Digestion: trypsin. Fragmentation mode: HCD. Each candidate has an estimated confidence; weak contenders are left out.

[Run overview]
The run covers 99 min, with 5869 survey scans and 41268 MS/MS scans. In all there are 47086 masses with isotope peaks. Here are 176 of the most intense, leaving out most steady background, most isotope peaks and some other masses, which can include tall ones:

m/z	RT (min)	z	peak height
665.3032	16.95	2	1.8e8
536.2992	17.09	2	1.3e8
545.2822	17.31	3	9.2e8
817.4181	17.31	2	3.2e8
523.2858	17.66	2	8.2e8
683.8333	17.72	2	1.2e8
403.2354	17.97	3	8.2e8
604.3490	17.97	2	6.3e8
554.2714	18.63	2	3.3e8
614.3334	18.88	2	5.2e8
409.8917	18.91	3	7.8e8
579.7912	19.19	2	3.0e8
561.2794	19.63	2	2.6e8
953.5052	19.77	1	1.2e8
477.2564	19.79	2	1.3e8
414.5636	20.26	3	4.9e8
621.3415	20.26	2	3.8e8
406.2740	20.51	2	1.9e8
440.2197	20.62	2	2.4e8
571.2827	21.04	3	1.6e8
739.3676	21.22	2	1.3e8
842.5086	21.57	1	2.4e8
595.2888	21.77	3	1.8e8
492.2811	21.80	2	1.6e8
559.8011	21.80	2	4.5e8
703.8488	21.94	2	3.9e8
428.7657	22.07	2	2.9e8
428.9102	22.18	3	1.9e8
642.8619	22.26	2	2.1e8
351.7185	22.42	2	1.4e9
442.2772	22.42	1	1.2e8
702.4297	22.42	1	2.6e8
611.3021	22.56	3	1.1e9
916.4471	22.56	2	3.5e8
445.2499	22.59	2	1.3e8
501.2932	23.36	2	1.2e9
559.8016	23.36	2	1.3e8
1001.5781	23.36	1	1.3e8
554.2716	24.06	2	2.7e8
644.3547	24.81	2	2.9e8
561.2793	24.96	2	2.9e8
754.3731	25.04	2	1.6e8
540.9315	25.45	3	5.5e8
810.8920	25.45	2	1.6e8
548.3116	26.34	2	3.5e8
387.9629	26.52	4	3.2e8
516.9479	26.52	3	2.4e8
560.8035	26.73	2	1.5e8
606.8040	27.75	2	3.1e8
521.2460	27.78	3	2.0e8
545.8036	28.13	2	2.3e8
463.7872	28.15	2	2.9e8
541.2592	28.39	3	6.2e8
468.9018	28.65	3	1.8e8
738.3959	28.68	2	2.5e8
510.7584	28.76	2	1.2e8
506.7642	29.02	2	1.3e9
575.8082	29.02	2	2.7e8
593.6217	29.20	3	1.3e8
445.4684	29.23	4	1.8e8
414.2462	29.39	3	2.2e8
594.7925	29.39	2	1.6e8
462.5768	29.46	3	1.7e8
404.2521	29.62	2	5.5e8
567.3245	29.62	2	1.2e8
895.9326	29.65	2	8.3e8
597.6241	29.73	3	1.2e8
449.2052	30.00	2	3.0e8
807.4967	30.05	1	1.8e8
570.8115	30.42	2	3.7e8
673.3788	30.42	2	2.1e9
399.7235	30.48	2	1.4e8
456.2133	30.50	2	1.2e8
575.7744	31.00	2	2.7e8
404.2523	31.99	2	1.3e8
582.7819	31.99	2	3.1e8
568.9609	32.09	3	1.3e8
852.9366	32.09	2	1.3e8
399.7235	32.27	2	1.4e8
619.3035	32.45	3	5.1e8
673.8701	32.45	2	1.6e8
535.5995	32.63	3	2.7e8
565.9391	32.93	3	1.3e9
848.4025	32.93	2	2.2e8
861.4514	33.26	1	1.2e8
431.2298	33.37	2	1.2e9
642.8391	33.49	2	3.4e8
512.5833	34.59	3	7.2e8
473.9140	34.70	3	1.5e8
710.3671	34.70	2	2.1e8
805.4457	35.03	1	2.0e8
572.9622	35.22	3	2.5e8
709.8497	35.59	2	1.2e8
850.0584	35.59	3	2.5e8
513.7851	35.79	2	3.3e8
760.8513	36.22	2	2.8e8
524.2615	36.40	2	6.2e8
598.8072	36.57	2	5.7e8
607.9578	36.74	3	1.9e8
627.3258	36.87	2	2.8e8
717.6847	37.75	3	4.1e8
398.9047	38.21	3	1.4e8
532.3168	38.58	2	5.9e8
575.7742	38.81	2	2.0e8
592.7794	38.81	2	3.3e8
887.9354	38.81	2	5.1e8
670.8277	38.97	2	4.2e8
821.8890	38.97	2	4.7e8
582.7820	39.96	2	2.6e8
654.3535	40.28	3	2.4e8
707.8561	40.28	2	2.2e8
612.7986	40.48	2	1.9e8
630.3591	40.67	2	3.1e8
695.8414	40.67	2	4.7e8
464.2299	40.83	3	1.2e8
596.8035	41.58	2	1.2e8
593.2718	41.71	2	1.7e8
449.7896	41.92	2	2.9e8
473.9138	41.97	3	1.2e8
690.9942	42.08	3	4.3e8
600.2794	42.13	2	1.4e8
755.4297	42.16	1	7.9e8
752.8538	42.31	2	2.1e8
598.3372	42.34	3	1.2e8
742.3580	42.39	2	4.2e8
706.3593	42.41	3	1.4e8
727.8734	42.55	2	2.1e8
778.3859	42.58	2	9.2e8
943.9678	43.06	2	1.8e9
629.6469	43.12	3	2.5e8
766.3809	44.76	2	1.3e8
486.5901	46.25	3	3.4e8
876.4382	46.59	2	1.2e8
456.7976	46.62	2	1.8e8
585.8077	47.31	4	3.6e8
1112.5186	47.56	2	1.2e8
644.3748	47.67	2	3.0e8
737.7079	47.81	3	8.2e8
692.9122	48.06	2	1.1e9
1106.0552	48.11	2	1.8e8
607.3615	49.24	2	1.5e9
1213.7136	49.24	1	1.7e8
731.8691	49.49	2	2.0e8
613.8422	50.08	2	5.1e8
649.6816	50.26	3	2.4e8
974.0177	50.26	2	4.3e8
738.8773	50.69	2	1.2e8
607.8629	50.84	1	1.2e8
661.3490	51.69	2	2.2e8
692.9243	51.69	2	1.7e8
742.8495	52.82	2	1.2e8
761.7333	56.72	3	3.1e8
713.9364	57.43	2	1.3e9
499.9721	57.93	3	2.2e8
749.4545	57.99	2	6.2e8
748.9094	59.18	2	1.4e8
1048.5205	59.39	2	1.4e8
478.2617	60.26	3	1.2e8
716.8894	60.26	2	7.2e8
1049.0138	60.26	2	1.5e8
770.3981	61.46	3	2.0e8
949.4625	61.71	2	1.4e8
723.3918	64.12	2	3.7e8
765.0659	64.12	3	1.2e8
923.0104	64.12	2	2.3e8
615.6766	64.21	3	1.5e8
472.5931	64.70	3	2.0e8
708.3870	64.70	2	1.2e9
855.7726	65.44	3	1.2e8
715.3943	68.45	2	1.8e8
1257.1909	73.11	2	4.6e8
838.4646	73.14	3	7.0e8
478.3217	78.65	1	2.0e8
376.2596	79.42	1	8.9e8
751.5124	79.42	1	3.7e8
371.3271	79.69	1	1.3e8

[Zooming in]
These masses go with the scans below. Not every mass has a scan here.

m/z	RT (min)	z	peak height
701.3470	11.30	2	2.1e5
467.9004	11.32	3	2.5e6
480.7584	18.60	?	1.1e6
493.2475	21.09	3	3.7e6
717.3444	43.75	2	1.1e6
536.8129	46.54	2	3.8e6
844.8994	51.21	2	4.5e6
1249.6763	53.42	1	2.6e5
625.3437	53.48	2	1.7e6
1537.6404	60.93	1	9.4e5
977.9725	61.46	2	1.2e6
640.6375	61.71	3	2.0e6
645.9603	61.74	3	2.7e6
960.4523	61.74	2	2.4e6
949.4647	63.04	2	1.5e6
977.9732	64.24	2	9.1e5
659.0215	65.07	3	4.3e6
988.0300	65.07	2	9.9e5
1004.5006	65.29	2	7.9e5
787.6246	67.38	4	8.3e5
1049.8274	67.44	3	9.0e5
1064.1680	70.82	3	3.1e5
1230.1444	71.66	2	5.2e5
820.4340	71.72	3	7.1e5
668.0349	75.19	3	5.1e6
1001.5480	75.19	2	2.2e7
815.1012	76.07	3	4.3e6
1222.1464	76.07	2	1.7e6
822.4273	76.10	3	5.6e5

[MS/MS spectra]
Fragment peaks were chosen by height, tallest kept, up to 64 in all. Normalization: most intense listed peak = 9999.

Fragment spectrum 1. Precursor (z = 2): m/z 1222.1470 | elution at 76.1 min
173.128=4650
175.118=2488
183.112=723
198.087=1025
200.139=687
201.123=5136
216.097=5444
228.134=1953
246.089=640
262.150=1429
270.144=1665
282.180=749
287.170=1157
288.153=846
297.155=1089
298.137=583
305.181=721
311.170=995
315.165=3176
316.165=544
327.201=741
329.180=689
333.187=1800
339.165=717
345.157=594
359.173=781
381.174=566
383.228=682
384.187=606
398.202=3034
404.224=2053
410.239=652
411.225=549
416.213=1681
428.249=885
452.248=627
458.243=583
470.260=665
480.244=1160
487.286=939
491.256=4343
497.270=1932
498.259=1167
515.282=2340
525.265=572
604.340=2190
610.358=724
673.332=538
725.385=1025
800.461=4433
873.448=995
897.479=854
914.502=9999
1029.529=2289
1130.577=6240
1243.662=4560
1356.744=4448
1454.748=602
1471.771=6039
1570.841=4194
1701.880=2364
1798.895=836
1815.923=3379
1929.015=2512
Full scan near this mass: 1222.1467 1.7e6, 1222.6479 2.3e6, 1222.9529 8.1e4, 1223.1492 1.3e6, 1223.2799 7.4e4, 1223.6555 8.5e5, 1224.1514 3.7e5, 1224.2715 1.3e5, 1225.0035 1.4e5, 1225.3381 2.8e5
Leading candidate: SLSQVLNMVDLLTDNPVLSAASR
Chance of being right: 0.99
Peaks accounted for:
  175.118 y(1)
  262.150 y(2)
  333.187 y(3)
  404.224 y(4)
  491.256 y(5)
  604.340 y(6)
  800.461 y(8)
  914.502 y(9)
  1029.529 y(10)
  1130.577 y(11)
  1243.662 y(12)
  1356.744 y(13)
  1471.771 y(14)
  1570.841 y(15)
  1701.880 y(16)
  1815.923 y(17)
  1929.015 y(18)
  201.123 b(2)
  288.153 b(3)
  416.213 b(4)
  515.282 b(5)
  873.448 b(8)
  316.165 y(3)-NH3
  897.479 y(9)-NH3
  1454.748 y(14)-NH3
  1798.895 y(17)-NH3
  183.112 b(2)-H2O
  270.144 b(3)-H2O
  398.202 b(4)-H2O
  497.270 b(5)-H2O
  498.259 b(5)-NH3
  610.358 b(6)-H2O
  725.385 b(7)-NH3
  173.128 a(2)
  487.286 a(5)
  198.087 internal-SQ-H2O
  200.139 internal-QV-CO
  216.097 internal-SQ
  228.134 internal-QV
  246.089 internal-NM
  297.155 internal-SQV-H2O
  311.170 internal-NPV
  315.165 internal-SQV
  327.201 internal-VLN
  329.180 internal-LSQ
  345.157 internal-NMV
  359.173 internal-LNM
  428.249 internal-LSQV
  458.243 internal-VLNM

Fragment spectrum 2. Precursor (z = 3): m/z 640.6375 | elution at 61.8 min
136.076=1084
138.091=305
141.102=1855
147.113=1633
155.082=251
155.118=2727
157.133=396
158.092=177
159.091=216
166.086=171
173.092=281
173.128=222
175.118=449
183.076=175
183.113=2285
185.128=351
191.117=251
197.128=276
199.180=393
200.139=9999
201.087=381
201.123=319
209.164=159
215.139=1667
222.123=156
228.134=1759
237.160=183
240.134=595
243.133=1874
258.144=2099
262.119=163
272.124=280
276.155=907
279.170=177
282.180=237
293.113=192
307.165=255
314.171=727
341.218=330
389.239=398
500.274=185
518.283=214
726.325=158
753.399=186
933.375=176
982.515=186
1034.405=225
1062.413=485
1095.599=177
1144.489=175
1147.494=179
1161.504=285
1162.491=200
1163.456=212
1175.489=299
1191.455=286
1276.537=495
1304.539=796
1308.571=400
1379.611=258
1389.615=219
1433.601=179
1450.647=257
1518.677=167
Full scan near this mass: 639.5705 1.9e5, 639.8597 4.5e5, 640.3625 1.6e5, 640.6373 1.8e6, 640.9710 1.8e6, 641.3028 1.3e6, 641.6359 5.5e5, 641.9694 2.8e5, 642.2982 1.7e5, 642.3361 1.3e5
Leading candidate: NILEAAFNTNYEEIEK plus a sodium ion in place of a proton (+21.982 Da), site not determined
Chance of being right: 0.90
Peaks accounted for:
  147.113 y(1)
  276.155 y(2)
  389.239 y(3)
  518.283 y(4)
  1161.504 y(9)
  1308.571 y(10)
  1379.611 y(11)
  1450.647 y(12)
  228.134 b(2)
  341.218 b(3)
  258.144 y(2)-H2O
  500.274 y(4)-H2O
  200.139 a(2)
  173.092 internal-EA-CO
  183.076 internal-EA-H2O
  201.087 internal-EA
  215.139 internal-LE-CO
  243.133 internal-LE
  262.119 internal-FN
  272.124 internal-EAA
  314.171 internal-LEA
  136.076 imm(Y)

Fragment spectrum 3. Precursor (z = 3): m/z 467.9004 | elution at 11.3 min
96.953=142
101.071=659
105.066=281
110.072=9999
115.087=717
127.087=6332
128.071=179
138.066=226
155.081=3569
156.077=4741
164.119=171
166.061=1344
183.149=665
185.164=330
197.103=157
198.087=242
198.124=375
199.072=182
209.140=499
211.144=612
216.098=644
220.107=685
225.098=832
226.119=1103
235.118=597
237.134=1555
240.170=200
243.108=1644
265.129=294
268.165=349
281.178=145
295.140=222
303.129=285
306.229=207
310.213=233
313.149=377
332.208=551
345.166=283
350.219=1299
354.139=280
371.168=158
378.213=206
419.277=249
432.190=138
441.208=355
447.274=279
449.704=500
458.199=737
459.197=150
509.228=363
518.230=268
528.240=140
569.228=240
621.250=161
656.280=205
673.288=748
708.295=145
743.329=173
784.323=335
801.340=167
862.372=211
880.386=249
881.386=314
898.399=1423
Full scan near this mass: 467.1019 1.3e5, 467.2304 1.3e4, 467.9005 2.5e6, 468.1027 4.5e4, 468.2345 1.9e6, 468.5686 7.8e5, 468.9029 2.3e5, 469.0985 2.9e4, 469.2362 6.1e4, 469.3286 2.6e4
Leading candidate: GPLVHPQSQSQSH
Chance of being right: 0.99
Peaks accounted for:
  156.077 y(1)
  243.108 y(2)
  371.168 y(3)
  458.199 y(4)
  673.288 y(6)
  801.340 y(7)
  898.399 y(8)
  449.704 y(8)²⁺
  518.230 y(9)²⁺
  155.081 b(2)
  268.165 b(3)
  138.066 y(1)-H2O
  225.098 y(2)-H2O
  354.139 y(3)-NH3
  569.228 y(5)-NH3
  784.323 y(7)-NH3
  880.386 y(8)-H2O
  509.228 y(9)-H2O²⁺
  127.087 a(2)
  240.170 a(3)
  183.149 internal-PL-CO
  198.087 internal-QS-H2O
  198.124 internal-PQ-CO
  209.140 internal-VH-CO
  211.144 internal-PL
  216.098 internal-QS
  226.119 internal-PQ
  235.118 internal-HP
  237.134 internal-VH
  295.140 internal-PQS-H2O
  303.129 internal-SQS
  310.213 internal-PLV
  313.149 internal-PQS
  350.219 internal-LVH
  441.208 internal-PQSQ
  447.274 internal-PLVH
  528.240 internal-PQSQS
  101.071 imm(Q)
  110.072 imm(H)

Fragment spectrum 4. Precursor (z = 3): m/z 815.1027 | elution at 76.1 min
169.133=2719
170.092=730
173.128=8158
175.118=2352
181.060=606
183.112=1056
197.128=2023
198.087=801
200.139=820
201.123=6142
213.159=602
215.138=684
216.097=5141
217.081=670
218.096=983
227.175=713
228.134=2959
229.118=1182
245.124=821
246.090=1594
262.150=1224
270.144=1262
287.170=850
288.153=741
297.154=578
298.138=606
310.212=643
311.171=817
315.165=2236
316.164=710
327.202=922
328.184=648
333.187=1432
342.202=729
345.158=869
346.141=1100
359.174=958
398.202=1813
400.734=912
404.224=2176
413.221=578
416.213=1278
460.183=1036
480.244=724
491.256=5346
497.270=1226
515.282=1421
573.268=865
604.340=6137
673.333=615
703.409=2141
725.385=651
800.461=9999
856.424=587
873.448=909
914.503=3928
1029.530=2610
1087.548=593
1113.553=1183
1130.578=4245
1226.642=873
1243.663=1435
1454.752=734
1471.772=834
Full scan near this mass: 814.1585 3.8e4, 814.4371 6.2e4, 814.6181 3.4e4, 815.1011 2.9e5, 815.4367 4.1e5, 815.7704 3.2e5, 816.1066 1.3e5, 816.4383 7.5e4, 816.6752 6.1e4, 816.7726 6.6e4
Same neutral mass as scan 1, at another charge and at about the same time. Recurring here: scan 1's y(5), y(6), y(8), y(9), y(10), y(11), y(12) and y(14).
Leading candidate: SLSQVLNMVDLLTDNPVLSAASR
Chance of being right: 0.99
Peaks accounted for:
  175.118 y(1)
  262.150 y(2)
  333.187 y(3)
  404.224 y(4)
  491.256 y(5)
  604.340 y(6)
  703.409 y(7)
  800.461 y(8)
  400.734 y(8)²⁺
  914.503 y(9)
  1029.530 y(10)
  1130.578 y(11)
  1243.663 y(12)
  1471.772 y(14)
  201.123 b(2)
  288.153 b(3)
  416.213 b(4)
  515.282 b(5)
  873.448 b(8)
  1087.548 b(10)
  245.124 y(2)-NH3
  316.164 y(3)-NH3
  1113.553 y(11)-NH3
  1226.642 y(12)-NH3
  1454.752 y(14)-NH3
  183.112 b(2)-H2O
  270.144 b(3)-H2O
  398.202 b(4)-H2O
  497.270 b(5)-H2O
  725.385 b(7)-NH3
  856.424 b(8)-NH3
  173.128 a(2)
  169.133 internal-PV-CO
  197.128 internal-PV
  198.087 internal-SQ-H2O
  200.139 internal-QV-CO
  213.159 internal-VL
  215.138 internal-LT
  216.097 internal-SQ
  217.081 internal-TD
  218.096 internal-NM-CO
  227.175 internal-LL
  228.134 internal-QV
  229.118 internal-DL
  246.090 internal-NM
  297.154 internal-SQV-H2O
  310.212 internal-PVL
  311.171 internal-NPV
  315.165 internal-SQV
  327.202 internal-VLN
  328.184 internal-VDL
  342.202 internal-DLL
  345.158 internal-NMV
  346.141 internal-MVD
  359.174 internal-LNM
  460.183 internal-NMVD

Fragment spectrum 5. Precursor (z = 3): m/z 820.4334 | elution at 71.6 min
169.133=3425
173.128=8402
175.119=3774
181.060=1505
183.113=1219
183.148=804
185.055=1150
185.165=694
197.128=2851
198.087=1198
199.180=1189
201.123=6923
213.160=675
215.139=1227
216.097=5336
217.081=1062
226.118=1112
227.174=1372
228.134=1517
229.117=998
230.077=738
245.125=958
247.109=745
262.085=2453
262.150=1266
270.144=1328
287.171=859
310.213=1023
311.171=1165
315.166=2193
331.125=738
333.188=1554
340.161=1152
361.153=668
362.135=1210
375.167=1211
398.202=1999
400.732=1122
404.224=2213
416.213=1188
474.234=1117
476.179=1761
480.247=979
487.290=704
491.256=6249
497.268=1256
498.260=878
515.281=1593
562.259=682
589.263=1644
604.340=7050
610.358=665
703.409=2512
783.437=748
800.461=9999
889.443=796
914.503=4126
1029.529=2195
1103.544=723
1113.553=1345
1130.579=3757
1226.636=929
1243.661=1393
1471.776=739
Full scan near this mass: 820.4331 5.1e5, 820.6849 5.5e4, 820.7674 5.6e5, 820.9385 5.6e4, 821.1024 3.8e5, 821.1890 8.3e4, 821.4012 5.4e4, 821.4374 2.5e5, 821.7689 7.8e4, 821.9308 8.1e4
Compared with scan 4, this peptide measures about 15.99 Da heavier. Shared peaks include scan 4's y(7), y(8), y(8)²⁺, y(9), y(10), y(11), y(12) and y(14). Shifted by that mass: scan 4's b(8) to 889.443, b(10) to 1103.544.
Leading candidate: SLSQVLNM[Oxidation]VDLLTDNPVLSAASR
Chance of being right: 0.99
Peaks accounted for:
  175.119 y(1)
  262.150 y(2)
  333.188 y(3)
  404.224 y(4)
  491.256 y(5)
  604.340 y(6)
  703.409 y(7)
  800.461 y(8)
  400.732 y(8)²⁺
  914.503 y(9)
  1029.529 y(10)
  1130.579 y(11)
  1243.661 y(12)
  1471.776 y(14)
  201.123 b(2)
  416.213 b(4)
  515.281 b(5)
  889.443 b(8)
  1103.544 b(10)
  245.125 y(2)-NH3
  474.234 y(5)-NH3
  783.437 y(8)-NH3
  1113.553 y(11)-NH3
  1226.636 y(12)-NH3
  183.113 b(2)-H2O
  270.144 b(3)-H2O
  398.202 b(4)-H2O
  497.268 b(5)-H2O
  610.358 b(6)-H2O
  173.128 a(2)
  487.290 a(5)
  169.133 internal-PV-CO
  185.165 internal-VL-CO
  197.128 internal-PV
  198.087 internal-SQ-H2O
  199.180 internal-LL-CO
  213.160 internal-VL
  215.139 internal-LT
  216.097 internal-SQ
  217.081 internal-TD
  227.174 internal-LL
  228.134 internal-QV
  229.117 internal-DL
  230.077 internal-DN
  247.109 internal-M[Oxidation]V
  262.085 internal-NM[Oxidation]
  310.213 internal-PVL
  311.171 internal-NPV
  315.166 internal-SQV
  331.125 internal-TDN
  361.153 internal-NM[Oxidation]V
  362.135 internal-M[Oxidation]VD
  375.167 internal-LNM[Oxidation]
  476.179 internal-NM[Oxidation]VD

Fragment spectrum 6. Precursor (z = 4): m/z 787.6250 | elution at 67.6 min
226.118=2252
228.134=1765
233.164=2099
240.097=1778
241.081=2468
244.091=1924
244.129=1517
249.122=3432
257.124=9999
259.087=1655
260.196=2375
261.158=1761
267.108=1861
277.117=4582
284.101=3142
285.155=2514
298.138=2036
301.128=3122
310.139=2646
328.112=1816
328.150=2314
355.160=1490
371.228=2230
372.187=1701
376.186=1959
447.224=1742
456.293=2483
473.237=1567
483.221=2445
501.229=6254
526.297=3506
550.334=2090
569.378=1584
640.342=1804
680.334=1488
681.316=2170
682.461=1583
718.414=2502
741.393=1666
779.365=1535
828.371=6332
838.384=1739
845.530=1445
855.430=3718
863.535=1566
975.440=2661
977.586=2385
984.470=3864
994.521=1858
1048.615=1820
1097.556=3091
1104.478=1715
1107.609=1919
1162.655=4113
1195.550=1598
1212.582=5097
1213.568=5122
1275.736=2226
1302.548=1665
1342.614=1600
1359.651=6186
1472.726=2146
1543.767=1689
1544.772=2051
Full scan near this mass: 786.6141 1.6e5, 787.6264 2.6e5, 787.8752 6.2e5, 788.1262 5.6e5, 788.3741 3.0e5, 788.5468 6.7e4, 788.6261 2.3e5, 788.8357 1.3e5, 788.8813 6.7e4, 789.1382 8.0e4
Leading candidate: DKGAEPTEFEESVGQALFDLENTNHELK
Chance of being right: 0.99
Peaks accounted for:
  260.196 y(2)
  526.297 y(4)
  640.342 y(5)
  741.393 y(6)
  855.430 y(7)
  984.470 y(8)
  1097.556 y(9)
  1212.582 y(10)
  1359.651 y(11)
  680.334 y(11)²⁺
  1472.726 y(12)
  1543.767 y(13)
  244.129 b(2)
  372.187 b(4)
  501.229 b(5)
  828.371 b(8)
  975.440 b(9)
  1104.478 b(10)
  371.228 y(3)-H2O
  1195.550 y(10)-NH3
  1342.614 y(11)-NH3
  226.118 b(2)-H2O
  355.160 b(4)-NH3
  483.221 b(5)-H2O
  681.316 b(7)-H2O
  1302.548 b(12)-H2O
  473.237 a(5)
  233.164 internal-LF-CO
  244.091 internal-EN
  249.122 internal-EF-CO
  257.124 internal-GQA
  261.158 internal-LF
  267.108 internal-HE
  277.117 internal-EF
  285.155 internal-VGQ
  298.138 internal-AEP
  310.139 internal-EPT-H2O
  328.150 internal-EPT
  376.186 internal-LFD
  447.224 internal-ALFD
  1544.772 y(13) M+1

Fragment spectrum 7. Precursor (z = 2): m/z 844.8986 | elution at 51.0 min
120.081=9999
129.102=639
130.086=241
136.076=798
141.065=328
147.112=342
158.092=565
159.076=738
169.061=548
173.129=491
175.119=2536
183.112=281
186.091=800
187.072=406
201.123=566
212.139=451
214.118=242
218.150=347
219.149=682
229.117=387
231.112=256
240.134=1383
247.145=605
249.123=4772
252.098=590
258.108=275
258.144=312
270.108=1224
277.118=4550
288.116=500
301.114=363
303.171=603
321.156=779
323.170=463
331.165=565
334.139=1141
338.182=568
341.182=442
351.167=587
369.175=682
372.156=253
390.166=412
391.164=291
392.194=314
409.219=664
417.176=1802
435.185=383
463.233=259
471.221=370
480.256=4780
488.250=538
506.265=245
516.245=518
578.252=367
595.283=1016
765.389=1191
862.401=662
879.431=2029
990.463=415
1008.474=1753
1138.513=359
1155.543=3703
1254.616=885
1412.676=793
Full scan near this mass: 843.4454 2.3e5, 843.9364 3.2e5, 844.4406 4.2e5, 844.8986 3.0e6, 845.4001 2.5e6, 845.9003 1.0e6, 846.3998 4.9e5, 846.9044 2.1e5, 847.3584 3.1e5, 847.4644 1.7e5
Leading candidate: FEGTVFENGIDAAYR
Chance of being right: 0.99
Peaks accounted for:
  175.119 y(1)
  338.182 y(2)
  409.219 y(3)
  480.256 y(4)
  595.283 y(5)
  765.389 y(7)
  879.431 y(8)
  1008.474 y(9)
  1155.543 y(10)
  1254.616 y(11)
  1412.676 y(13)
  277.118 b(2)
  334.139 b(3)
  435.185 b(4)
  158.092 y(1)-NH3
  321.156 y(2)-NH3
  392.194 y(3)-NH3
  463.233 y(4)-NH3
  578.252 y(5)-NH3
  862.401 y(8)-NH3
  990.463 y(9)-H2O
  1138.513 y(10)-NH3
  417.176 b(4)-H2O
  516.245 b(5)-H2O
  249.123 a(2)
  141.065 internal-GT-H2O
  159.076 internal-GT
  169.061 internal-EG-H2O
  173.129 internal-TV-CO
  183.112 internal-TV-H2O
  187.072 internal-EG
  201.123 internal-TV
  219.149 internal-VF-CO
  229.117 internal-ID
  240.134 internal-GTV-H2O
  247.145 internal-VF
  258.108 internal-DAA
  258.144 internal-GTV
  270.108 internal-EGT-H2O
  288.116 internal-EGT
  301.114 internal-ENG
  120.081 imm(F)
  136.076 imm(Y)

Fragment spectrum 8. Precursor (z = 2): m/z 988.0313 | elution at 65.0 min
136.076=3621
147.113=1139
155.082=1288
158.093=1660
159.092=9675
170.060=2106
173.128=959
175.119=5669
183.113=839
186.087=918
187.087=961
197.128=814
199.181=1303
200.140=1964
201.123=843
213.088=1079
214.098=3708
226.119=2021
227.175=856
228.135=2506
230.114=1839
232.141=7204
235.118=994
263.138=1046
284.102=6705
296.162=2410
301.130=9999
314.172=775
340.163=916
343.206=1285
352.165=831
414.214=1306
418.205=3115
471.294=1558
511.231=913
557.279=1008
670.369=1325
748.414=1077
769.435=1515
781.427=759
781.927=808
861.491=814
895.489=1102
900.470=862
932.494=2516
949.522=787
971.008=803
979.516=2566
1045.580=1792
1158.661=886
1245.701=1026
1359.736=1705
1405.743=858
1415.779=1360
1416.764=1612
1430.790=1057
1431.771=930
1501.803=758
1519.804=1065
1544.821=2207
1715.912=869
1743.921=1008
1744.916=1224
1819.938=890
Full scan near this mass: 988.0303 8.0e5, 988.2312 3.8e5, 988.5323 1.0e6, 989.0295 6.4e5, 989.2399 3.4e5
Leading candidate: WNINANSLLYVIRGEGR
Chance of being right: 0.90
Peaks accounted for:
  175.119 y(1)
  232.141 y(2)
  418.205 y(4)
  949.522 y(8)
  781.427 y(14)²⁺
  301.130 b(2)
  414.214 b(3)
  1743.921 b(15)
  158.093 y(1)-NH3
  557.279 y(5)-NH3
  670.369 y(6)-NH3
  769.435 y(7)-NH3
  932.494 y(8)-NH3
  1045.580 y(9)-NH3
  1158.661 y(10)-NH3
  1245.701 y(11)-NH3
  1359.736 y(12)-NH3
  1544.821 y(14)-NH3
  284.102 b(2)-NH3
  511.231 b(4)-NH3
  979.516 parent-NH3²⁺
  173.128 internal-SL-CO
  183.113 internal-SL-H2O
  186.087 internal-NA
  199.181 internal-LL-CO
  200.140 internal-NI-CO
  201.123 internal-SL
  227.175 internal-LL
  228.135 internal-NI
  263.138 internal-YV
  136.076 imm(Y)
  159.092 imm(W)
  781.927 y(14)²⁺ M+1
  1744.916 b(15) M+1

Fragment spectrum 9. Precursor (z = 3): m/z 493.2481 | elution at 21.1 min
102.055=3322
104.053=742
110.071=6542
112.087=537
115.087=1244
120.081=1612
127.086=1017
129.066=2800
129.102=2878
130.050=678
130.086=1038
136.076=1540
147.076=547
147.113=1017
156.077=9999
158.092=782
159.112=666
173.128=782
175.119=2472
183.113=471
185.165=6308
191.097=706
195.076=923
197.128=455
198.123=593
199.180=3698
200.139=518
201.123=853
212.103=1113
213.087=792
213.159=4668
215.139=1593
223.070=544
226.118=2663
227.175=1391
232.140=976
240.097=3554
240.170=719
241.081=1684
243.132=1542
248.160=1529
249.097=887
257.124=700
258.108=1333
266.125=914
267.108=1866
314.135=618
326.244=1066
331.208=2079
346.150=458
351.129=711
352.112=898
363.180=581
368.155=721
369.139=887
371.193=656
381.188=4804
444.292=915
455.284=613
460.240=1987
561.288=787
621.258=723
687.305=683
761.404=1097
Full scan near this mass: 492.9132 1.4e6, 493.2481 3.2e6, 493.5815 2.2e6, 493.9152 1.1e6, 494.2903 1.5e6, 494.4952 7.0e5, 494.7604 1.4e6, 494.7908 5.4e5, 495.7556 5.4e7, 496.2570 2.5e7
Leading candidate: VLLEQQEQEPQH
Chance of being right: 0.65
Peaks accounted for:
  156.077 y(1)
  381.188 y(3)
  191.097 y(3)²⁺
  213.159 b(2)
  326.244 b(3)
  455.284 b(4)
  266.125 y(2)-H2O
  267.108 y(2)-NH3
  363.180 y(3)-H2O
  621.258 y(5)-NH3
  185.165 a(2)
  371.193 internal-LEQ
  102.055 imm(E)
  110.071 imm(H)

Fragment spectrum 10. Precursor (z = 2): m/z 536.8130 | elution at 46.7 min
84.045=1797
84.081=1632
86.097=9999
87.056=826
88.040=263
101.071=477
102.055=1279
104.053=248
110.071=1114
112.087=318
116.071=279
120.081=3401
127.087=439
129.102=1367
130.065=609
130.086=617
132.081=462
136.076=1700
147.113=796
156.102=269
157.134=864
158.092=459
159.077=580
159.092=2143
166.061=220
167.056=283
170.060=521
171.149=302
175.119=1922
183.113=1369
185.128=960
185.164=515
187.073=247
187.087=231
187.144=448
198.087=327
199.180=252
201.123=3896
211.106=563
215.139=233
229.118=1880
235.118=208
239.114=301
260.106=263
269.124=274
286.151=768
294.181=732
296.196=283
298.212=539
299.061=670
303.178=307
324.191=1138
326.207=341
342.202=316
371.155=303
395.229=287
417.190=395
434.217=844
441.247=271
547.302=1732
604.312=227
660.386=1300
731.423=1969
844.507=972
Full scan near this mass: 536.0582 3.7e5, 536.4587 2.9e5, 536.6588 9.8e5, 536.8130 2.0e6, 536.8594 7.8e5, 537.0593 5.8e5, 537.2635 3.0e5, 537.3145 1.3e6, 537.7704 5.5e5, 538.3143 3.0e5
Leading candidate: EVIAILMQR
Chance of being right: 0.99
Peaks accounted for:
  175.119 y(1)
  303.178 y(2)
  434.217 y(3)
  547.302 y(4)
  660.386 y(5)
  731.423 y(6)
  844.507 y(7)
  229.118 b(2)
  342.202 b(3)
  158.092 y(1)-NH3
  286.151 y(2)-NH3
  417.190 y(3)-NH3
  211.106 b(2)-H2O
  324.191 b(3)-H2O
  395.229 b(4)-H2O
  102.055 a(1)
  201.123 a(2)
  157.134 internal-IA-CO
  185.128 internal-IA
  260.106 internal-MQ
  298.212 internal-IAI
  84.045 imm(E-H2O)
  86.097 imm(L/I)
  101.071 imm(Q)
  104.053 imm(M)
  112.087 imm(R-NH3)

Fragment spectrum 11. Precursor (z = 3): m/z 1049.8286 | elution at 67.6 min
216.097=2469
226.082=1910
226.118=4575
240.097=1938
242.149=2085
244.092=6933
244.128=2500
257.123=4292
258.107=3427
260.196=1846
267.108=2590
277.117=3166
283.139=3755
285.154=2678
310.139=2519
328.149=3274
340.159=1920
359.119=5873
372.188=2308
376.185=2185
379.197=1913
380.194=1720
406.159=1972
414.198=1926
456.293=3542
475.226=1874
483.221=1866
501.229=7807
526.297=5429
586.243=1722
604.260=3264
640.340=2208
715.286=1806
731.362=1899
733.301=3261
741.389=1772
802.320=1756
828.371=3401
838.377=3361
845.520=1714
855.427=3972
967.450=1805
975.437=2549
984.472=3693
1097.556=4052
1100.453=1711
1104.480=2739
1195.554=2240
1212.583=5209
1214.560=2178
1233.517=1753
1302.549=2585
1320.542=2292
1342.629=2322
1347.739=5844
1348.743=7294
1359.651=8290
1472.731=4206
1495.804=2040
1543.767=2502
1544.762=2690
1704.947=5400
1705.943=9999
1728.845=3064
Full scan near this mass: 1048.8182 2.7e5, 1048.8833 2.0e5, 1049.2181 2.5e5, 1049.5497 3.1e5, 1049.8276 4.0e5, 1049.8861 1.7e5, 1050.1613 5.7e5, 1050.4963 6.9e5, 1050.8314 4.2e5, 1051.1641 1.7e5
The same neutral mass as scan 6, in a different charge state and at about the same time. Shared peaks include that scan's y(6), y(7), y(8), y(9), y(10), y(11), y(12) and y(13).
Leading candidate: DKGAEPTEFEESVGQALFDLENTNHELK
Chance of being right: 0.99
Peaks accounted for:
  260.196 y(2)
  526.297 y(4)
  640.340 y(5)
  741.389 y(6)
  855.427 y(7)
  984.472 y(8)
  1097.556 y(9)
  1212.583 y(10)
  1359.651 y(11)
  1472.731 y(12)
  1543.767 y(13)
  1728.845 y(15)
  244.128 b(2)
  372.188 b(4)
  501.229 b(5)
  828.371 b(8)
  975.437 b(9)
  1104.480 b(10)
  1233.517 b(11)
  1320.542 b(12)
  838.377 b(16)²⁺
  967.450 y(8)-NH3
  1195.554 y(10)-NH3
  1342.629 y(11)-NH3
  226.118 b(2)-H2O
  283.139 b(3)-H2O
  483.221 b(5)-H2O
  1302.549 b(12)-H2O
  216.097 internal-NT
  226.082 internal-EN-H2O
  240.097 internal-GAE-H2O
  244.092 internal-EN
  257.123 internal-GQA
  258.107 internal-GAE
  267.108 internal-HE
  277.117 internal-EF
  285.154 internal-VGQ
  310.139 internal-EPT-H2O
  328.149 internal-EPT
  376.185 internal-LFD
  380.194 internal-HEL
  406.159 internal-EFE
  604.260 internal-PTEFE
  733.301 internal-PTEFEE
  1544.762 y(13) M+1

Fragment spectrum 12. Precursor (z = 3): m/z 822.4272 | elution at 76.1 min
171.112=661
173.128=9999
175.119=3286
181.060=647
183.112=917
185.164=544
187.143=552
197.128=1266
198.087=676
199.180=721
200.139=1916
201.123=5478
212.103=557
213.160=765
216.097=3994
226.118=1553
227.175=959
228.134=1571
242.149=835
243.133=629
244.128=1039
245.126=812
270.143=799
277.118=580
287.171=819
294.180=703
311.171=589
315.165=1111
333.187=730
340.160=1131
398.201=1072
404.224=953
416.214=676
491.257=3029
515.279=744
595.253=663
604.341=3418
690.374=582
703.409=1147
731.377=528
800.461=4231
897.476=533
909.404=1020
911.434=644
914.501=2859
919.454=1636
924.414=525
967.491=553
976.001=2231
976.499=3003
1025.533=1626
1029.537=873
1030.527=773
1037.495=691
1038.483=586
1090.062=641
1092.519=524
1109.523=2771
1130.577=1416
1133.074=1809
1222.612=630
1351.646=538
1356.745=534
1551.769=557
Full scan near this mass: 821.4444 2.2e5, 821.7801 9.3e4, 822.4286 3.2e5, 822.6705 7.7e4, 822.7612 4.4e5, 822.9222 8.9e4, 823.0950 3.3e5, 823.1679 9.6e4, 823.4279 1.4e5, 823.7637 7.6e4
Relative to scan 4, the neutral mass is about 21.97 Da heavier. Shared peaks include scan 4's y(4), y(5), y(6), y(7), y(8), y(9), y(10) and y(11). Moved by the same mass: that scan's b(10) to 1109.523.
Leading candidate: SLSQVLNMVDLLTDNPVLSAASR + a sodium ion in place of a proton (+21.982 Da) (site open)
Chance of being right: 0.90
Peaks accounted for:
  175.119 y(1)
  333.187 y(3)
  404.224 y(4)
  491.257 y(5)
  604.341 y(6)
  703.409 y(7)
  800.461 y(8)
  914.501 y(9)
  1029.537 y(10)
  1130.577 y(11)
  1356.745 y(13)
  919.454 y(17)²⁺
  976.001 y(18)²⁺
  1025.533 y(19)²⁺
  1133.074 y(21)²⁺
  201.123 b(2)
  416.214 b(4)
  515.279 b(5)
  1109.523 b(10)
  1222.612 b(11)
  1551.769 b(14)
  245.126 y(2)-NH3
  897.476 y(9)-NH3
  967.491 y(18)-NH3²⁺
  183.112 b(2)-H2O
  270.143 b(3)-H2O
  398.201 b(4)-H2O
  173.128 a(2)
  185.164 internal-VL-CO
  197.128 internal-PV
  198.087 internal-SQ-H2O
  199.180 internal-LL-CO
  200.139 internal-QV-CO
  212.103 internal-NP
  213.160 internal-VL
  216.097 internal-SQ
  227.175 internal-LL
  228.134 internal-QV
  311.171 internal-NPV
  315.165 internal-SQV
  976.499 y(18)²⁺ M+1

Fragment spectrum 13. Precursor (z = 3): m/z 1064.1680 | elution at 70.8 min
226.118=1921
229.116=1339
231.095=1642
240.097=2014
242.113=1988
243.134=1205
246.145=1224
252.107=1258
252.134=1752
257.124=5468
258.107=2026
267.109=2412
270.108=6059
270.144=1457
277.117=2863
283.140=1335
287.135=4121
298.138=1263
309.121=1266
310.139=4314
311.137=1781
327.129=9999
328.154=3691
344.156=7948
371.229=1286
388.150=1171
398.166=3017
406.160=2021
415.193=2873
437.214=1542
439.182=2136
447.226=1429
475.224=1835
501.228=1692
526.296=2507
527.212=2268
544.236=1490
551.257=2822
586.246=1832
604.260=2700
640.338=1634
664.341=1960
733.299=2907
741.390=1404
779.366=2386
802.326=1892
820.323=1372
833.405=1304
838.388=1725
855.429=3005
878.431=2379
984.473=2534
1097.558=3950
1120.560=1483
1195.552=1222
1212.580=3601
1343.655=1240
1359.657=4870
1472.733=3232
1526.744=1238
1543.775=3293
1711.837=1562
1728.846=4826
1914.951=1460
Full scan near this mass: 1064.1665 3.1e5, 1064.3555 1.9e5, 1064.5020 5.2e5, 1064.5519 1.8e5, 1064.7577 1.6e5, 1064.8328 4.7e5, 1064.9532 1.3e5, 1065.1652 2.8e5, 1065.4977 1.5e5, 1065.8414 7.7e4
Relative to scan 6, the neutral mass is about 43.01 Da heavier. The peaks in common include scan 6's y(6), y(7), y(8), y(9), y(10), y(11), y(12) and y(13). Shifted by that mass: scan 6's b(2) to 287.135, b(4) to 415.193, b(5) to 544.236.
Leading candidate: DK[Carbamyl]GAEPTEFEESVGQALFDLENTNHELK
Chance of being right: 0.85
Alternative assignments: [Carbamyl]-DKGAEPTEFEESVGQALFDLENTNHELK, 0.05
Peaks accounted for, assuming the first:
  526.296 y(4)
  640.338 y(5)
  741.390 y(6)
  855.429 y(7)
  984.473 y(8)
  1097.558 y(9)
  1212.580 y(10)
  1359.657 y(11)
  1472.733 y(12)
  1543.775 y(13)
  1728.846 y(15)
  1914.951 y(17)
  287.135 b(2)
  344.156 b(3)
  415.193 b(4)
  544.236 b(5)
  371.229 y(3)-H2O
  1195.552 y(10)-NH3
  1526.744 y(13)-NH3
  1711.837 y(15)-NH3
  270.108 b(2)-NH3
  327.129 b(3)-NH3
  398.166 b(4)-NH3
  527.212 b(5)-NH3
  229.116 internal-DL
  231.095 internal-TE
  240.097 internal-GAE-H2O
  243.134 internal-LE
  252.107 internal-NH
  257.124 internal-GQA
  258.107 internal-GAE
  267.109 internal-HE
  277.117 internal-EF
  298.138 internal-AEP
  388.150 internal-EFE-H2O
  406.160 internal-EFE
  447.226 internal-ALFD
  604.260 internal-PTEFE
  733.299 internal-PTEFEE

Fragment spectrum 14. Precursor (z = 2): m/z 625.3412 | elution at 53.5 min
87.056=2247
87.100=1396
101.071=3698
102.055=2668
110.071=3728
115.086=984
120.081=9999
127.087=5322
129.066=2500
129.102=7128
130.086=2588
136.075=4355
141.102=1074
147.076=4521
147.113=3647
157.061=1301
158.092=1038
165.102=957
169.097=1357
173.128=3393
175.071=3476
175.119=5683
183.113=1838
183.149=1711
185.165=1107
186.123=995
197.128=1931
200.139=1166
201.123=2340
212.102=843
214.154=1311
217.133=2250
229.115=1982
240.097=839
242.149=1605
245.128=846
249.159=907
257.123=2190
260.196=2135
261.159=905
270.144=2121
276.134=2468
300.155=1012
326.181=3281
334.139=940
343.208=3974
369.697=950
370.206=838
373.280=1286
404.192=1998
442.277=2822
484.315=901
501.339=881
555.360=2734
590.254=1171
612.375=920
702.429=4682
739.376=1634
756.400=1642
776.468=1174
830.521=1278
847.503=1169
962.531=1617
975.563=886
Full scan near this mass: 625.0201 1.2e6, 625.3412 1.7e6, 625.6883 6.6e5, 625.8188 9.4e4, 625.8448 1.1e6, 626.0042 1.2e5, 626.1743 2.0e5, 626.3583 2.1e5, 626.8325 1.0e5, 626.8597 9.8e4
Leading candidate: SSLDAFQQILK
Chance of being right: 0.99
Peaks accounted for:
  147.113 y(1)
  260.196 y(2)
  373.280 y(3)
  501.339 y(4)
  776.468 y(6)
  847.503 y(7)
  962.531 y(8)
  175.071 b(2)
  129.102 y(1)-H2O
  130.086 y(1)-NH3
  484.315 y(4)-NH3
  612.375 y(5)-NH3
  157.061 b(2)-H2O
  270.144 b(3)-H2O
  147.076 a(2)
  300.155 internal-LDA
  334.139 internal-DAF
  370.206 internal-QQI
  404.192 internal-FQQ
  101.071 imm(Q)
  120.081 imm(F)

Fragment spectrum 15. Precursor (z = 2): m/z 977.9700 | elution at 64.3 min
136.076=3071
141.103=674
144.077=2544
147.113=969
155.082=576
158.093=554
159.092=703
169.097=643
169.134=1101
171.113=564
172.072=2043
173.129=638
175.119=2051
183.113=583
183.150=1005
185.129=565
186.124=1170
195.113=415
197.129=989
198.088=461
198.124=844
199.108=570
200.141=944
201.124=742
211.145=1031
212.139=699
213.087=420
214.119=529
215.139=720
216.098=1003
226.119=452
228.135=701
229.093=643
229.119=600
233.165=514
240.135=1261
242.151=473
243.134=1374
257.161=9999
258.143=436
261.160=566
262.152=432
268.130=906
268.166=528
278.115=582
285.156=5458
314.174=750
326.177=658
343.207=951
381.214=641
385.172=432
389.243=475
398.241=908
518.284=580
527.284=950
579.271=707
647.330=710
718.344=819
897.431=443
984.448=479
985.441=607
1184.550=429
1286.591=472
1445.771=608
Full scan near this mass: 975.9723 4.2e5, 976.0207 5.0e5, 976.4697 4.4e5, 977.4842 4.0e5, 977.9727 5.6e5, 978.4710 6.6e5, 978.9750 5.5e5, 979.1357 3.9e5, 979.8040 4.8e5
Relative to scan 2, the neutral mass is about 35.03 Da heavier. The peaks in common include that scan's y(1), y(3) and y(4).
Leading candidate: [Carbamidomethyl]-NILEAAFNTNYEEIEK
Chance of being right: 0.85
Peaks accounted for:
  147.113 y(1)
  389.243 y(3)
  518.284 y(4)
  647.330 y(5)
  1286.591 y(10)
  172.072 b(1)
  285.156 b(2)
  398.241 b(3)
  527.284 b(4)
  258.143 y(2)-H2O
  268.130 b(2)-NH3
  381.214 b(3)-NH3
  144.077 a(1)
  257.161 a(2)
  198.088 internal-NT-H2O
  215.139 internal-LE-CO
  216.098 internal-NT
  243.134 internal-LE
  278.115 internal-NY
  314.174 internal-LEA
  136.076 imm(Y)

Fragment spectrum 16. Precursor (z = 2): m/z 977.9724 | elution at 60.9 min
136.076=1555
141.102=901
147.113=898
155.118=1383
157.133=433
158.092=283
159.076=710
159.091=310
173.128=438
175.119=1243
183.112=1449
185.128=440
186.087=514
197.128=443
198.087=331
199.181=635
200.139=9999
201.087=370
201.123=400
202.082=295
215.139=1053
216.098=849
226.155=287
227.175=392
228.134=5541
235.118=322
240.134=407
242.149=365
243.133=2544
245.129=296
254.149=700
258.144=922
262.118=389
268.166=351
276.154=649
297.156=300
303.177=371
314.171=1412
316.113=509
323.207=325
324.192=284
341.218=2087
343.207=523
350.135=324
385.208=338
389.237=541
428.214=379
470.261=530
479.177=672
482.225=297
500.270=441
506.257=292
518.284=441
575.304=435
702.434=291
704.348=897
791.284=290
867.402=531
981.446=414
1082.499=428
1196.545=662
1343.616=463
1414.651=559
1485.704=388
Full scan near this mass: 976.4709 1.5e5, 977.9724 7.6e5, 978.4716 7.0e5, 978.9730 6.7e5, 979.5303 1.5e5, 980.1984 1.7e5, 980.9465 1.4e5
The same precursor as scan 15, but 3 min earlier. A modification may sit on another residue here, which would move the fragments between the two sites. The peaks in common include scan 15's y(1), y(3) and y(4).
Leading candidate: NILEAAFNTNYE[Carbamidomethyl]EIEK
Chance of being right: 0.60
Alternative assignments: NILEAAFNTNYEE[Carbamidomethyl]IEK, 0.15
Peaks accounted for, assuming the first:
  147.113 y(1)
  276.154 y(2)
  389.237 y(3)
  518.284 y(4)
  704.348 y(5)
  867.402 y(6)
  981.446 y(7)
  1082.499 y(8)
  1196.545 y(9)
  1343.616 y(10)
  1414.651 y(11)
  1485.704 y(12)
  228.134 b(2)
  341.218 b(3)
  470.261 b(4)
  258.144 y(2)-H2O
  500.270 y(4)-H2O
  323.207 b(3)-H2O
  324.192 b(3)-NH3
  200.139 a(2)
  198.087 internal-NT-H2O
  199.181 internal-IL-CO
  201.087 internal-EA
  215.139 internal-LE-CO
  216.098 internal-NT
  227.175 internal-IL
  243.133 internal-LE
  262.118 internal-FN
  314.171 internal-LEA
  316.113 internal-E[Carbamidomethyl]E
  350.135 internal-YE[Carbamidomethyl]
  385.208 internal-LEAA
  479.177 internal-YE[Carbamidomethyl]E
  136.076 imm(Y)

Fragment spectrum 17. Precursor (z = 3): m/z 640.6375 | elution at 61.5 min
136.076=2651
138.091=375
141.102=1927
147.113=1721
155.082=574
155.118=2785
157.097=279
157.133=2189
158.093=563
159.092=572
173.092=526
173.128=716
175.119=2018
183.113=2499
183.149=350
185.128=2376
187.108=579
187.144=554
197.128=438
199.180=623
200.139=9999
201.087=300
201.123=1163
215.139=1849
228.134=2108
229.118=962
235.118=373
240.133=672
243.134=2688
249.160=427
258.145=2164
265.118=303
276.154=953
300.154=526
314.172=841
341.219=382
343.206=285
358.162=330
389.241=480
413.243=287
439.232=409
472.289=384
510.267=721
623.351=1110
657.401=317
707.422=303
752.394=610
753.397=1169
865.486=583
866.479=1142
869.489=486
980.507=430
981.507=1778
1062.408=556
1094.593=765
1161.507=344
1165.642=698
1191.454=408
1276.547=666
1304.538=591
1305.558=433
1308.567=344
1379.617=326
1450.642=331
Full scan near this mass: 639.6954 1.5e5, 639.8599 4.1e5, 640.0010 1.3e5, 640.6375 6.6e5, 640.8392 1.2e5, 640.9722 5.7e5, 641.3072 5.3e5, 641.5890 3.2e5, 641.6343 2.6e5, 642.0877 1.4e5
Same precursor as scan 2 and at about the same time. Shared peaks include scan 2's b(3), y(1), y(2), y(3), y(9), y(10), y(11) and y(12).
Leading candidate: NILEAAFNTNYEEIEK plus a sodium ion in place of a proton (+21.982 Da), site not determined
Chance of being right: 0.90
Peaks accounted for:
  147.113 y(1)
  276.154 y(2)
  389.241 y(3)
  1161.507 y(9)
  1308.567 y(10)
  1379.617 y(11)
  1450.642 y(12)
  228.134 b(2)
  341.219 b(3)
  258.145 y(2)-H2O
  200.139 a(2)
  314.172 internal-LEA
  136.076 imm(Y)

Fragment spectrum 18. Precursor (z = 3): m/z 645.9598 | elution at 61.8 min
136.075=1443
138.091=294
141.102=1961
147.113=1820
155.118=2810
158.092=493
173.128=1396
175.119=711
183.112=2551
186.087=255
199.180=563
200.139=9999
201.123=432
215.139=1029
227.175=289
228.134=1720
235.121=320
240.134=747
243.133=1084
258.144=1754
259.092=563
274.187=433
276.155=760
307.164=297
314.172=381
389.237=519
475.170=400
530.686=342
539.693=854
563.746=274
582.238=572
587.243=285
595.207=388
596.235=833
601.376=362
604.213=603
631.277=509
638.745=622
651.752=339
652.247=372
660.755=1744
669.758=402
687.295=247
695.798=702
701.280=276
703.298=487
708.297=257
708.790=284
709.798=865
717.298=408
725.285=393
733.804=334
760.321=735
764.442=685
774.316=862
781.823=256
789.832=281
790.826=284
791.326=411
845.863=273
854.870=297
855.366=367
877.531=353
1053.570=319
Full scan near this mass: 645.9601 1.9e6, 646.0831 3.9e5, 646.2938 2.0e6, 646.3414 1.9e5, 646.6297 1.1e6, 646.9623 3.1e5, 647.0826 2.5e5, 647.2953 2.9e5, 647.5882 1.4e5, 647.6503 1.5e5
Leading candidate: NILEAAFNTNYEEIEK, carrying a calcium ion in place of two protons (+37.947 Da) at an undetermined site
Chance of being right: 0.40
Peaks accounted for:
  147.113 y(1)
  276.155 y(2)
  389.237 y(3)
  733.804 y(12)²⁺
  854.870 y(14)²⁺
  228.134 b(2)
  258.144 y(2)-H2O
  845.863 y(14)-H2O²⁺
  200.139 a(2)
  314.172 internal-LEA
  136.075 imm(Y)
  855.366 y(14)²⁺ M+1

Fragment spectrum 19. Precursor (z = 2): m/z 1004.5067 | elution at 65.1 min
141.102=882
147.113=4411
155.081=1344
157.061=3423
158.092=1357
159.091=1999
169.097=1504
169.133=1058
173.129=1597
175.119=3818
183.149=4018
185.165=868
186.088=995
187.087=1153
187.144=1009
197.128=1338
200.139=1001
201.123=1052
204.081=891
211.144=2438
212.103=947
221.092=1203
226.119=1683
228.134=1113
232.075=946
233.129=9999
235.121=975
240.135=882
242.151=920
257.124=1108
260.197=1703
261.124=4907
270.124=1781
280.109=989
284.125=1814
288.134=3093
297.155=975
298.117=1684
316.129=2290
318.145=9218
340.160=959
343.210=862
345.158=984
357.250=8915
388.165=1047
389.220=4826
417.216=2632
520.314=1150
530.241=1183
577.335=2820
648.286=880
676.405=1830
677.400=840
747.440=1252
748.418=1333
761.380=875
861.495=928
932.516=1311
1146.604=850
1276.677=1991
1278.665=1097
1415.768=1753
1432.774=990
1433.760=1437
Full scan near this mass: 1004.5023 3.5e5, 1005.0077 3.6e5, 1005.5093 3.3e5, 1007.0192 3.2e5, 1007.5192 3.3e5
Leading candidate: EWPYGVC[Carbamidomethyl]AINAAVGYPIK
Chance of being right: 0.99
Peaks accounted for:
  147.113 y(1)
  260.197 y(2)
  357.250 y(3)
  520.314 y(4)
  577.335 y(5)
  676.405 y(6)
  747.440 y(7)
  932.516 y(9)
  1276.677 y(12)
  1432.774 y(14)
  316.129 b(2)
  298.117 b(2)-H2O
  288.134 a(2)
  228.134 internal-AVG
  242.151 internal-AAV
  257.124 internal-NAA
  318.145 internal-PYG
  345.158 internal-C[Carbamidomethyl]AI
  388.165 internal-GVC[Carbamidomethyl]A
  417.216 internal-PYGV
  648.286 internal-PYGVC[Carbamidomethyl]A
  159.091 imm(W)

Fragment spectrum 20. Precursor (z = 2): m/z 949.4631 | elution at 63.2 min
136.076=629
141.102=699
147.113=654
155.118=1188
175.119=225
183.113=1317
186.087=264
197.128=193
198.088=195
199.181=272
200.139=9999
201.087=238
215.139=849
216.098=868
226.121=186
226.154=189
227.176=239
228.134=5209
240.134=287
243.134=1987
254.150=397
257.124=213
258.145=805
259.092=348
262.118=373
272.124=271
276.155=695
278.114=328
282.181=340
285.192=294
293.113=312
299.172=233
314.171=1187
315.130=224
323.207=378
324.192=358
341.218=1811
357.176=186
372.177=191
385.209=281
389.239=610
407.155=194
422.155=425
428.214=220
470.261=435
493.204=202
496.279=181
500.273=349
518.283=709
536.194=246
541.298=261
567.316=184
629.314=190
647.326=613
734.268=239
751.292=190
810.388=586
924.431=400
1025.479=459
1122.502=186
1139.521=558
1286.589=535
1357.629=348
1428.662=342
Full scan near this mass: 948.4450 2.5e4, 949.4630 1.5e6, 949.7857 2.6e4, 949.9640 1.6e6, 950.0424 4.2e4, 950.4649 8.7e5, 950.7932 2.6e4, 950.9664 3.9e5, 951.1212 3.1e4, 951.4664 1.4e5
Relative to scan 15, this peptide measures about 57.01 Da lighter. Shared peaks include scan 15's y(1), y(3), y(4), y(5) and y(10). Shifted by that mass: scan 15's b(3) to 341.218, b(4) to 470.261.
Leading candidate: NILEAAFNTNYEEIEK
Chance of being right: 0.99
Peaks accounted for:
  147.113 y(1)
  276.155 y(2)
  389.239 y(3)
  518.283 y(4)
  647.326 y(5)
  810.388 y(6)
  924.431 y(7)
  1025.479 y(8)
  1139.521 y(9)
  1286.589 y(10)
  1357.629 y(11)
  1428.662 y(12)
  228.134 b(2)
  341.218 b(3)
  470.261 b(4)
  541.298 b(5)
  258.145 y(2)-H2O
  500.273 y(4)-H2O
  629.314 y(5)-H2O
  1122.502 y(9)-NH3
  323.207 b(3)-H2O
  324.192 b(3)-NH3
  200.139 a(2)
  198.088 internal-NT-H2O
  199.181 internal-IL-CO
  201.087 internal-EA
  215.139 internal-LE-CO
  216.098 internal-NT
  227.176 internal-IL
  243.134 internal-LE
  259.092 internal-EE
  262.118 internal-FN
  272.124 internal-EAA
  278.114 internal-NY
  293.113 internal-YE
  314.171 internal-LEA
  372.177 internal-EEI
  385.209 internal-LEAA
  407.155 internal-NYE
  422.155 internal-YEE
  493.204 internal-NTNY
  136.076 imm(Y)

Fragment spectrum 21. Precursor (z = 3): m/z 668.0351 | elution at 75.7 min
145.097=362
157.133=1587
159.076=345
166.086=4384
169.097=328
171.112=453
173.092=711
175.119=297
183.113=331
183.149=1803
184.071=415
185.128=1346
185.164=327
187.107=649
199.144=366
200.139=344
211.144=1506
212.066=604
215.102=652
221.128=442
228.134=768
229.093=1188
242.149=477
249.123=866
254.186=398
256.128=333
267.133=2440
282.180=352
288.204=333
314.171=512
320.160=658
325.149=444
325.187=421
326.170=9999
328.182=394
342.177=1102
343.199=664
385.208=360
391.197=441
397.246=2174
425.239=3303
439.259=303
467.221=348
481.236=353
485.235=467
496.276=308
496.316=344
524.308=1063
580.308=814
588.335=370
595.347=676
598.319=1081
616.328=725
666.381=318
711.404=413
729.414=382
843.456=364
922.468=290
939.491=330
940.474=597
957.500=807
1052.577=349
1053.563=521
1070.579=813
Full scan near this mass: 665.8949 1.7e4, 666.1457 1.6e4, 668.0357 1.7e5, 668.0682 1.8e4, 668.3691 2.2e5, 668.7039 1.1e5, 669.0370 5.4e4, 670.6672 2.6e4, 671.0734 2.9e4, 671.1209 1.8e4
Leading candidate: LAGTSSVINNLPLDVVAATF
Chance of being right: 0.99
Peaks accounted for:
  166.086 y(1)
  267.133 y(2)
  185.128 b(2)
  242.149 b(3)
  343.199 b(4)
  616.328 b(7)
  729.414 b(8)
  843.456 b(9)
  957.500 b(10)
  1070.579 b(11)
  249.123 y(2)-H2O
  320.160 y(3)-H2O
  391.197 y(4)-H2O
  325.187 b(4)-H2O
  598.319 b(7)-H2O
  711.404 b(8)-H2O
  939.491 b(10)-H2O
  940.474 b(10)-NH3
  1052.577 b(11)-H2O
  1053.563 b(11)-NH3
  157.133 a(2)
  588.335 a(7)
  314.171 internal-DVV
  326.170 internal-PLD
  342.177 internal-INN
  385.208 internal-DVVA
  425.239 internal-PLDV
  524.308 internal-PLDVV
  595.347 internal-PLDVVA

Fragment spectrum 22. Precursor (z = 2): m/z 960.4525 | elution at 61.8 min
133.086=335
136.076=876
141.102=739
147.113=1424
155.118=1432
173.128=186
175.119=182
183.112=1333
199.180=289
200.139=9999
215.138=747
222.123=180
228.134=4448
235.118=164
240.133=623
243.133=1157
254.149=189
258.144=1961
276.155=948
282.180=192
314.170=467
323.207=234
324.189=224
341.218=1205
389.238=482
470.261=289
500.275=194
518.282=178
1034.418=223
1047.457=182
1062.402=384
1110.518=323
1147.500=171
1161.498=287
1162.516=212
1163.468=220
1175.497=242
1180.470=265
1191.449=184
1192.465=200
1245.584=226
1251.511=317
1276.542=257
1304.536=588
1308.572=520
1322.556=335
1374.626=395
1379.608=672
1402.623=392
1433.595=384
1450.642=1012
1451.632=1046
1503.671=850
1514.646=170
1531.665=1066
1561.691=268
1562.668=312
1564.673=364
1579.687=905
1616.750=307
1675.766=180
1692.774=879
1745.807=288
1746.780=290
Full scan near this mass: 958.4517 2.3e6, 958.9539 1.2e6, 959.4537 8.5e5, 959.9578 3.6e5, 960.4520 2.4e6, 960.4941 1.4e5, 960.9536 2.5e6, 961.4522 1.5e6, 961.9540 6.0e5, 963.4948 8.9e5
Same neutral mass as scan 2, in a different charge state and at about the same time. Recurring here: that scan's y(1), y(2), y(3), y(4), y(9), y(10), y(11) and y(12).
Leading candidate: NILEAAFNTNYEEIEK plus a sodium ion in place of a proton (+21.982 Da), site not determined
Chance of being right: 0.90
Peaks accounted for:
  147.113 y(1)
  276.155 y(2)
  389.238 y(3)
  518.282 y(4)
  1047.457 y(8)
  1161.498 y(9)
  1308.572 y(10)
  1379.608 y(11)
  1450.642 y(12)
  1579.687 y(13)
  1692.774 y(14)
  228.134 b(2)
  341.218 b(3)
  470.261 b(4)
  1402.623 b(12)
  1531.665 b(13)
  258.144 y(2)-H2O
  500.275 y(4)-H2O
  1562.668 y(13)-NH3
  323.207 b(3)-H2O
  324.189 b(3)-NH3
  1514.646 b(13)-NH3
  200.139 a(2)
  1374.626 a(12)
  1503.671 a(13)
  215.138 internal-LE-CO
  243.133 internal-LE
  314.170 internal-LEA
  136.076 imm(Y)

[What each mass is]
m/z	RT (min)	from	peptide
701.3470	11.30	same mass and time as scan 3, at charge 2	GPLVHPQSQSQSH
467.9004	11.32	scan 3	GPLVHPQSQSQSH
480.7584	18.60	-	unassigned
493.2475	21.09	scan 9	VLLEQQEQEPQH (uncertain)
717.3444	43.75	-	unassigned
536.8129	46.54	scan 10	EVIAILMQR
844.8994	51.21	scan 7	FEGTVFENGIDAAYR
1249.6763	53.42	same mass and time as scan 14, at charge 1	SSLDAFQQILK
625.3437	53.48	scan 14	SSLDAFQQILK
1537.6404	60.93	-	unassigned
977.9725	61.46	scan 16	NILEAAFNTNYE[Carbamidomethyl]EIEK (uncertain)
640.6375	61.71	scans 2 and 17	NILEAAFNTNYEEIEK with a sodium ion in place of a proton (+21.982 Da); the site is not settled
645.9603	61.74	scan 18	NILEAAFNTNYEEIEK and a calcium ion in place of two protons (+37.947 Da), position not fixed by the fragments (only a guess)
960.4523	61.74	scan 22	NILEAAFNTNYEEIEK and a sodium ion in place of a proton (+21.982 Da), position not fixed by the fragments
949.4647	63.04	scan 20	NILEAAFNTNYEEIEK
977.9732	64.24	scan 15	[Carbamidomethyl]-NILEAAFNTNYEEIEK
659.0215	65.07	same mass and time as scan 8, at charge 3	WNINANSLLYVIRGEGR
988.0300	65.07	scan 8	WNINANSLLYVIRGEGR
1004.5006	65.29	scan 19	EWPYGVC[Carbamidomethyl]AINAAVGYPIK
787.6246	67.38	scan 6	DKGAEPTEFEESVGQALFDLENTNHELK
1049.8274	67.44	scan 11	DKGAEPTEFEESVGQALFDLENTNHELK
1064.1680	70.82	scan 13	DK[Carbamyl]GAEPTEFEESVGQALFDLENTNHELK (site uncertain)
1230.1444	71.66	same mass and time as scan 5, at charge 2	SLSQVLNM[Oxidation]VDLLTDNPVLSAASR
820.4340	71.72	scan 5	SLSQVLNM[Oxidation]VDLLTDNPVLSAASR
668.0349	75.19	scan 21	LAGTSSVINNLPLDVVAATF
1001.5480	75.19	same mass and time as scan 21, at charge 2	LAGTSSVINNLPLDVVAATF
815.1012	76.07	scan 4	SLSQVLNMVDLLTDNPVLSAASR
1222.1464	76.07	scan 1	SLSQVLNMVDLLTDNPVLSAASR
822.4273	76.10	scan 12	SLSQVLNMVDLLTDNPVLSAASR and a sodium ion in place of a proton (+21.982 Da), position not fixed by the fragments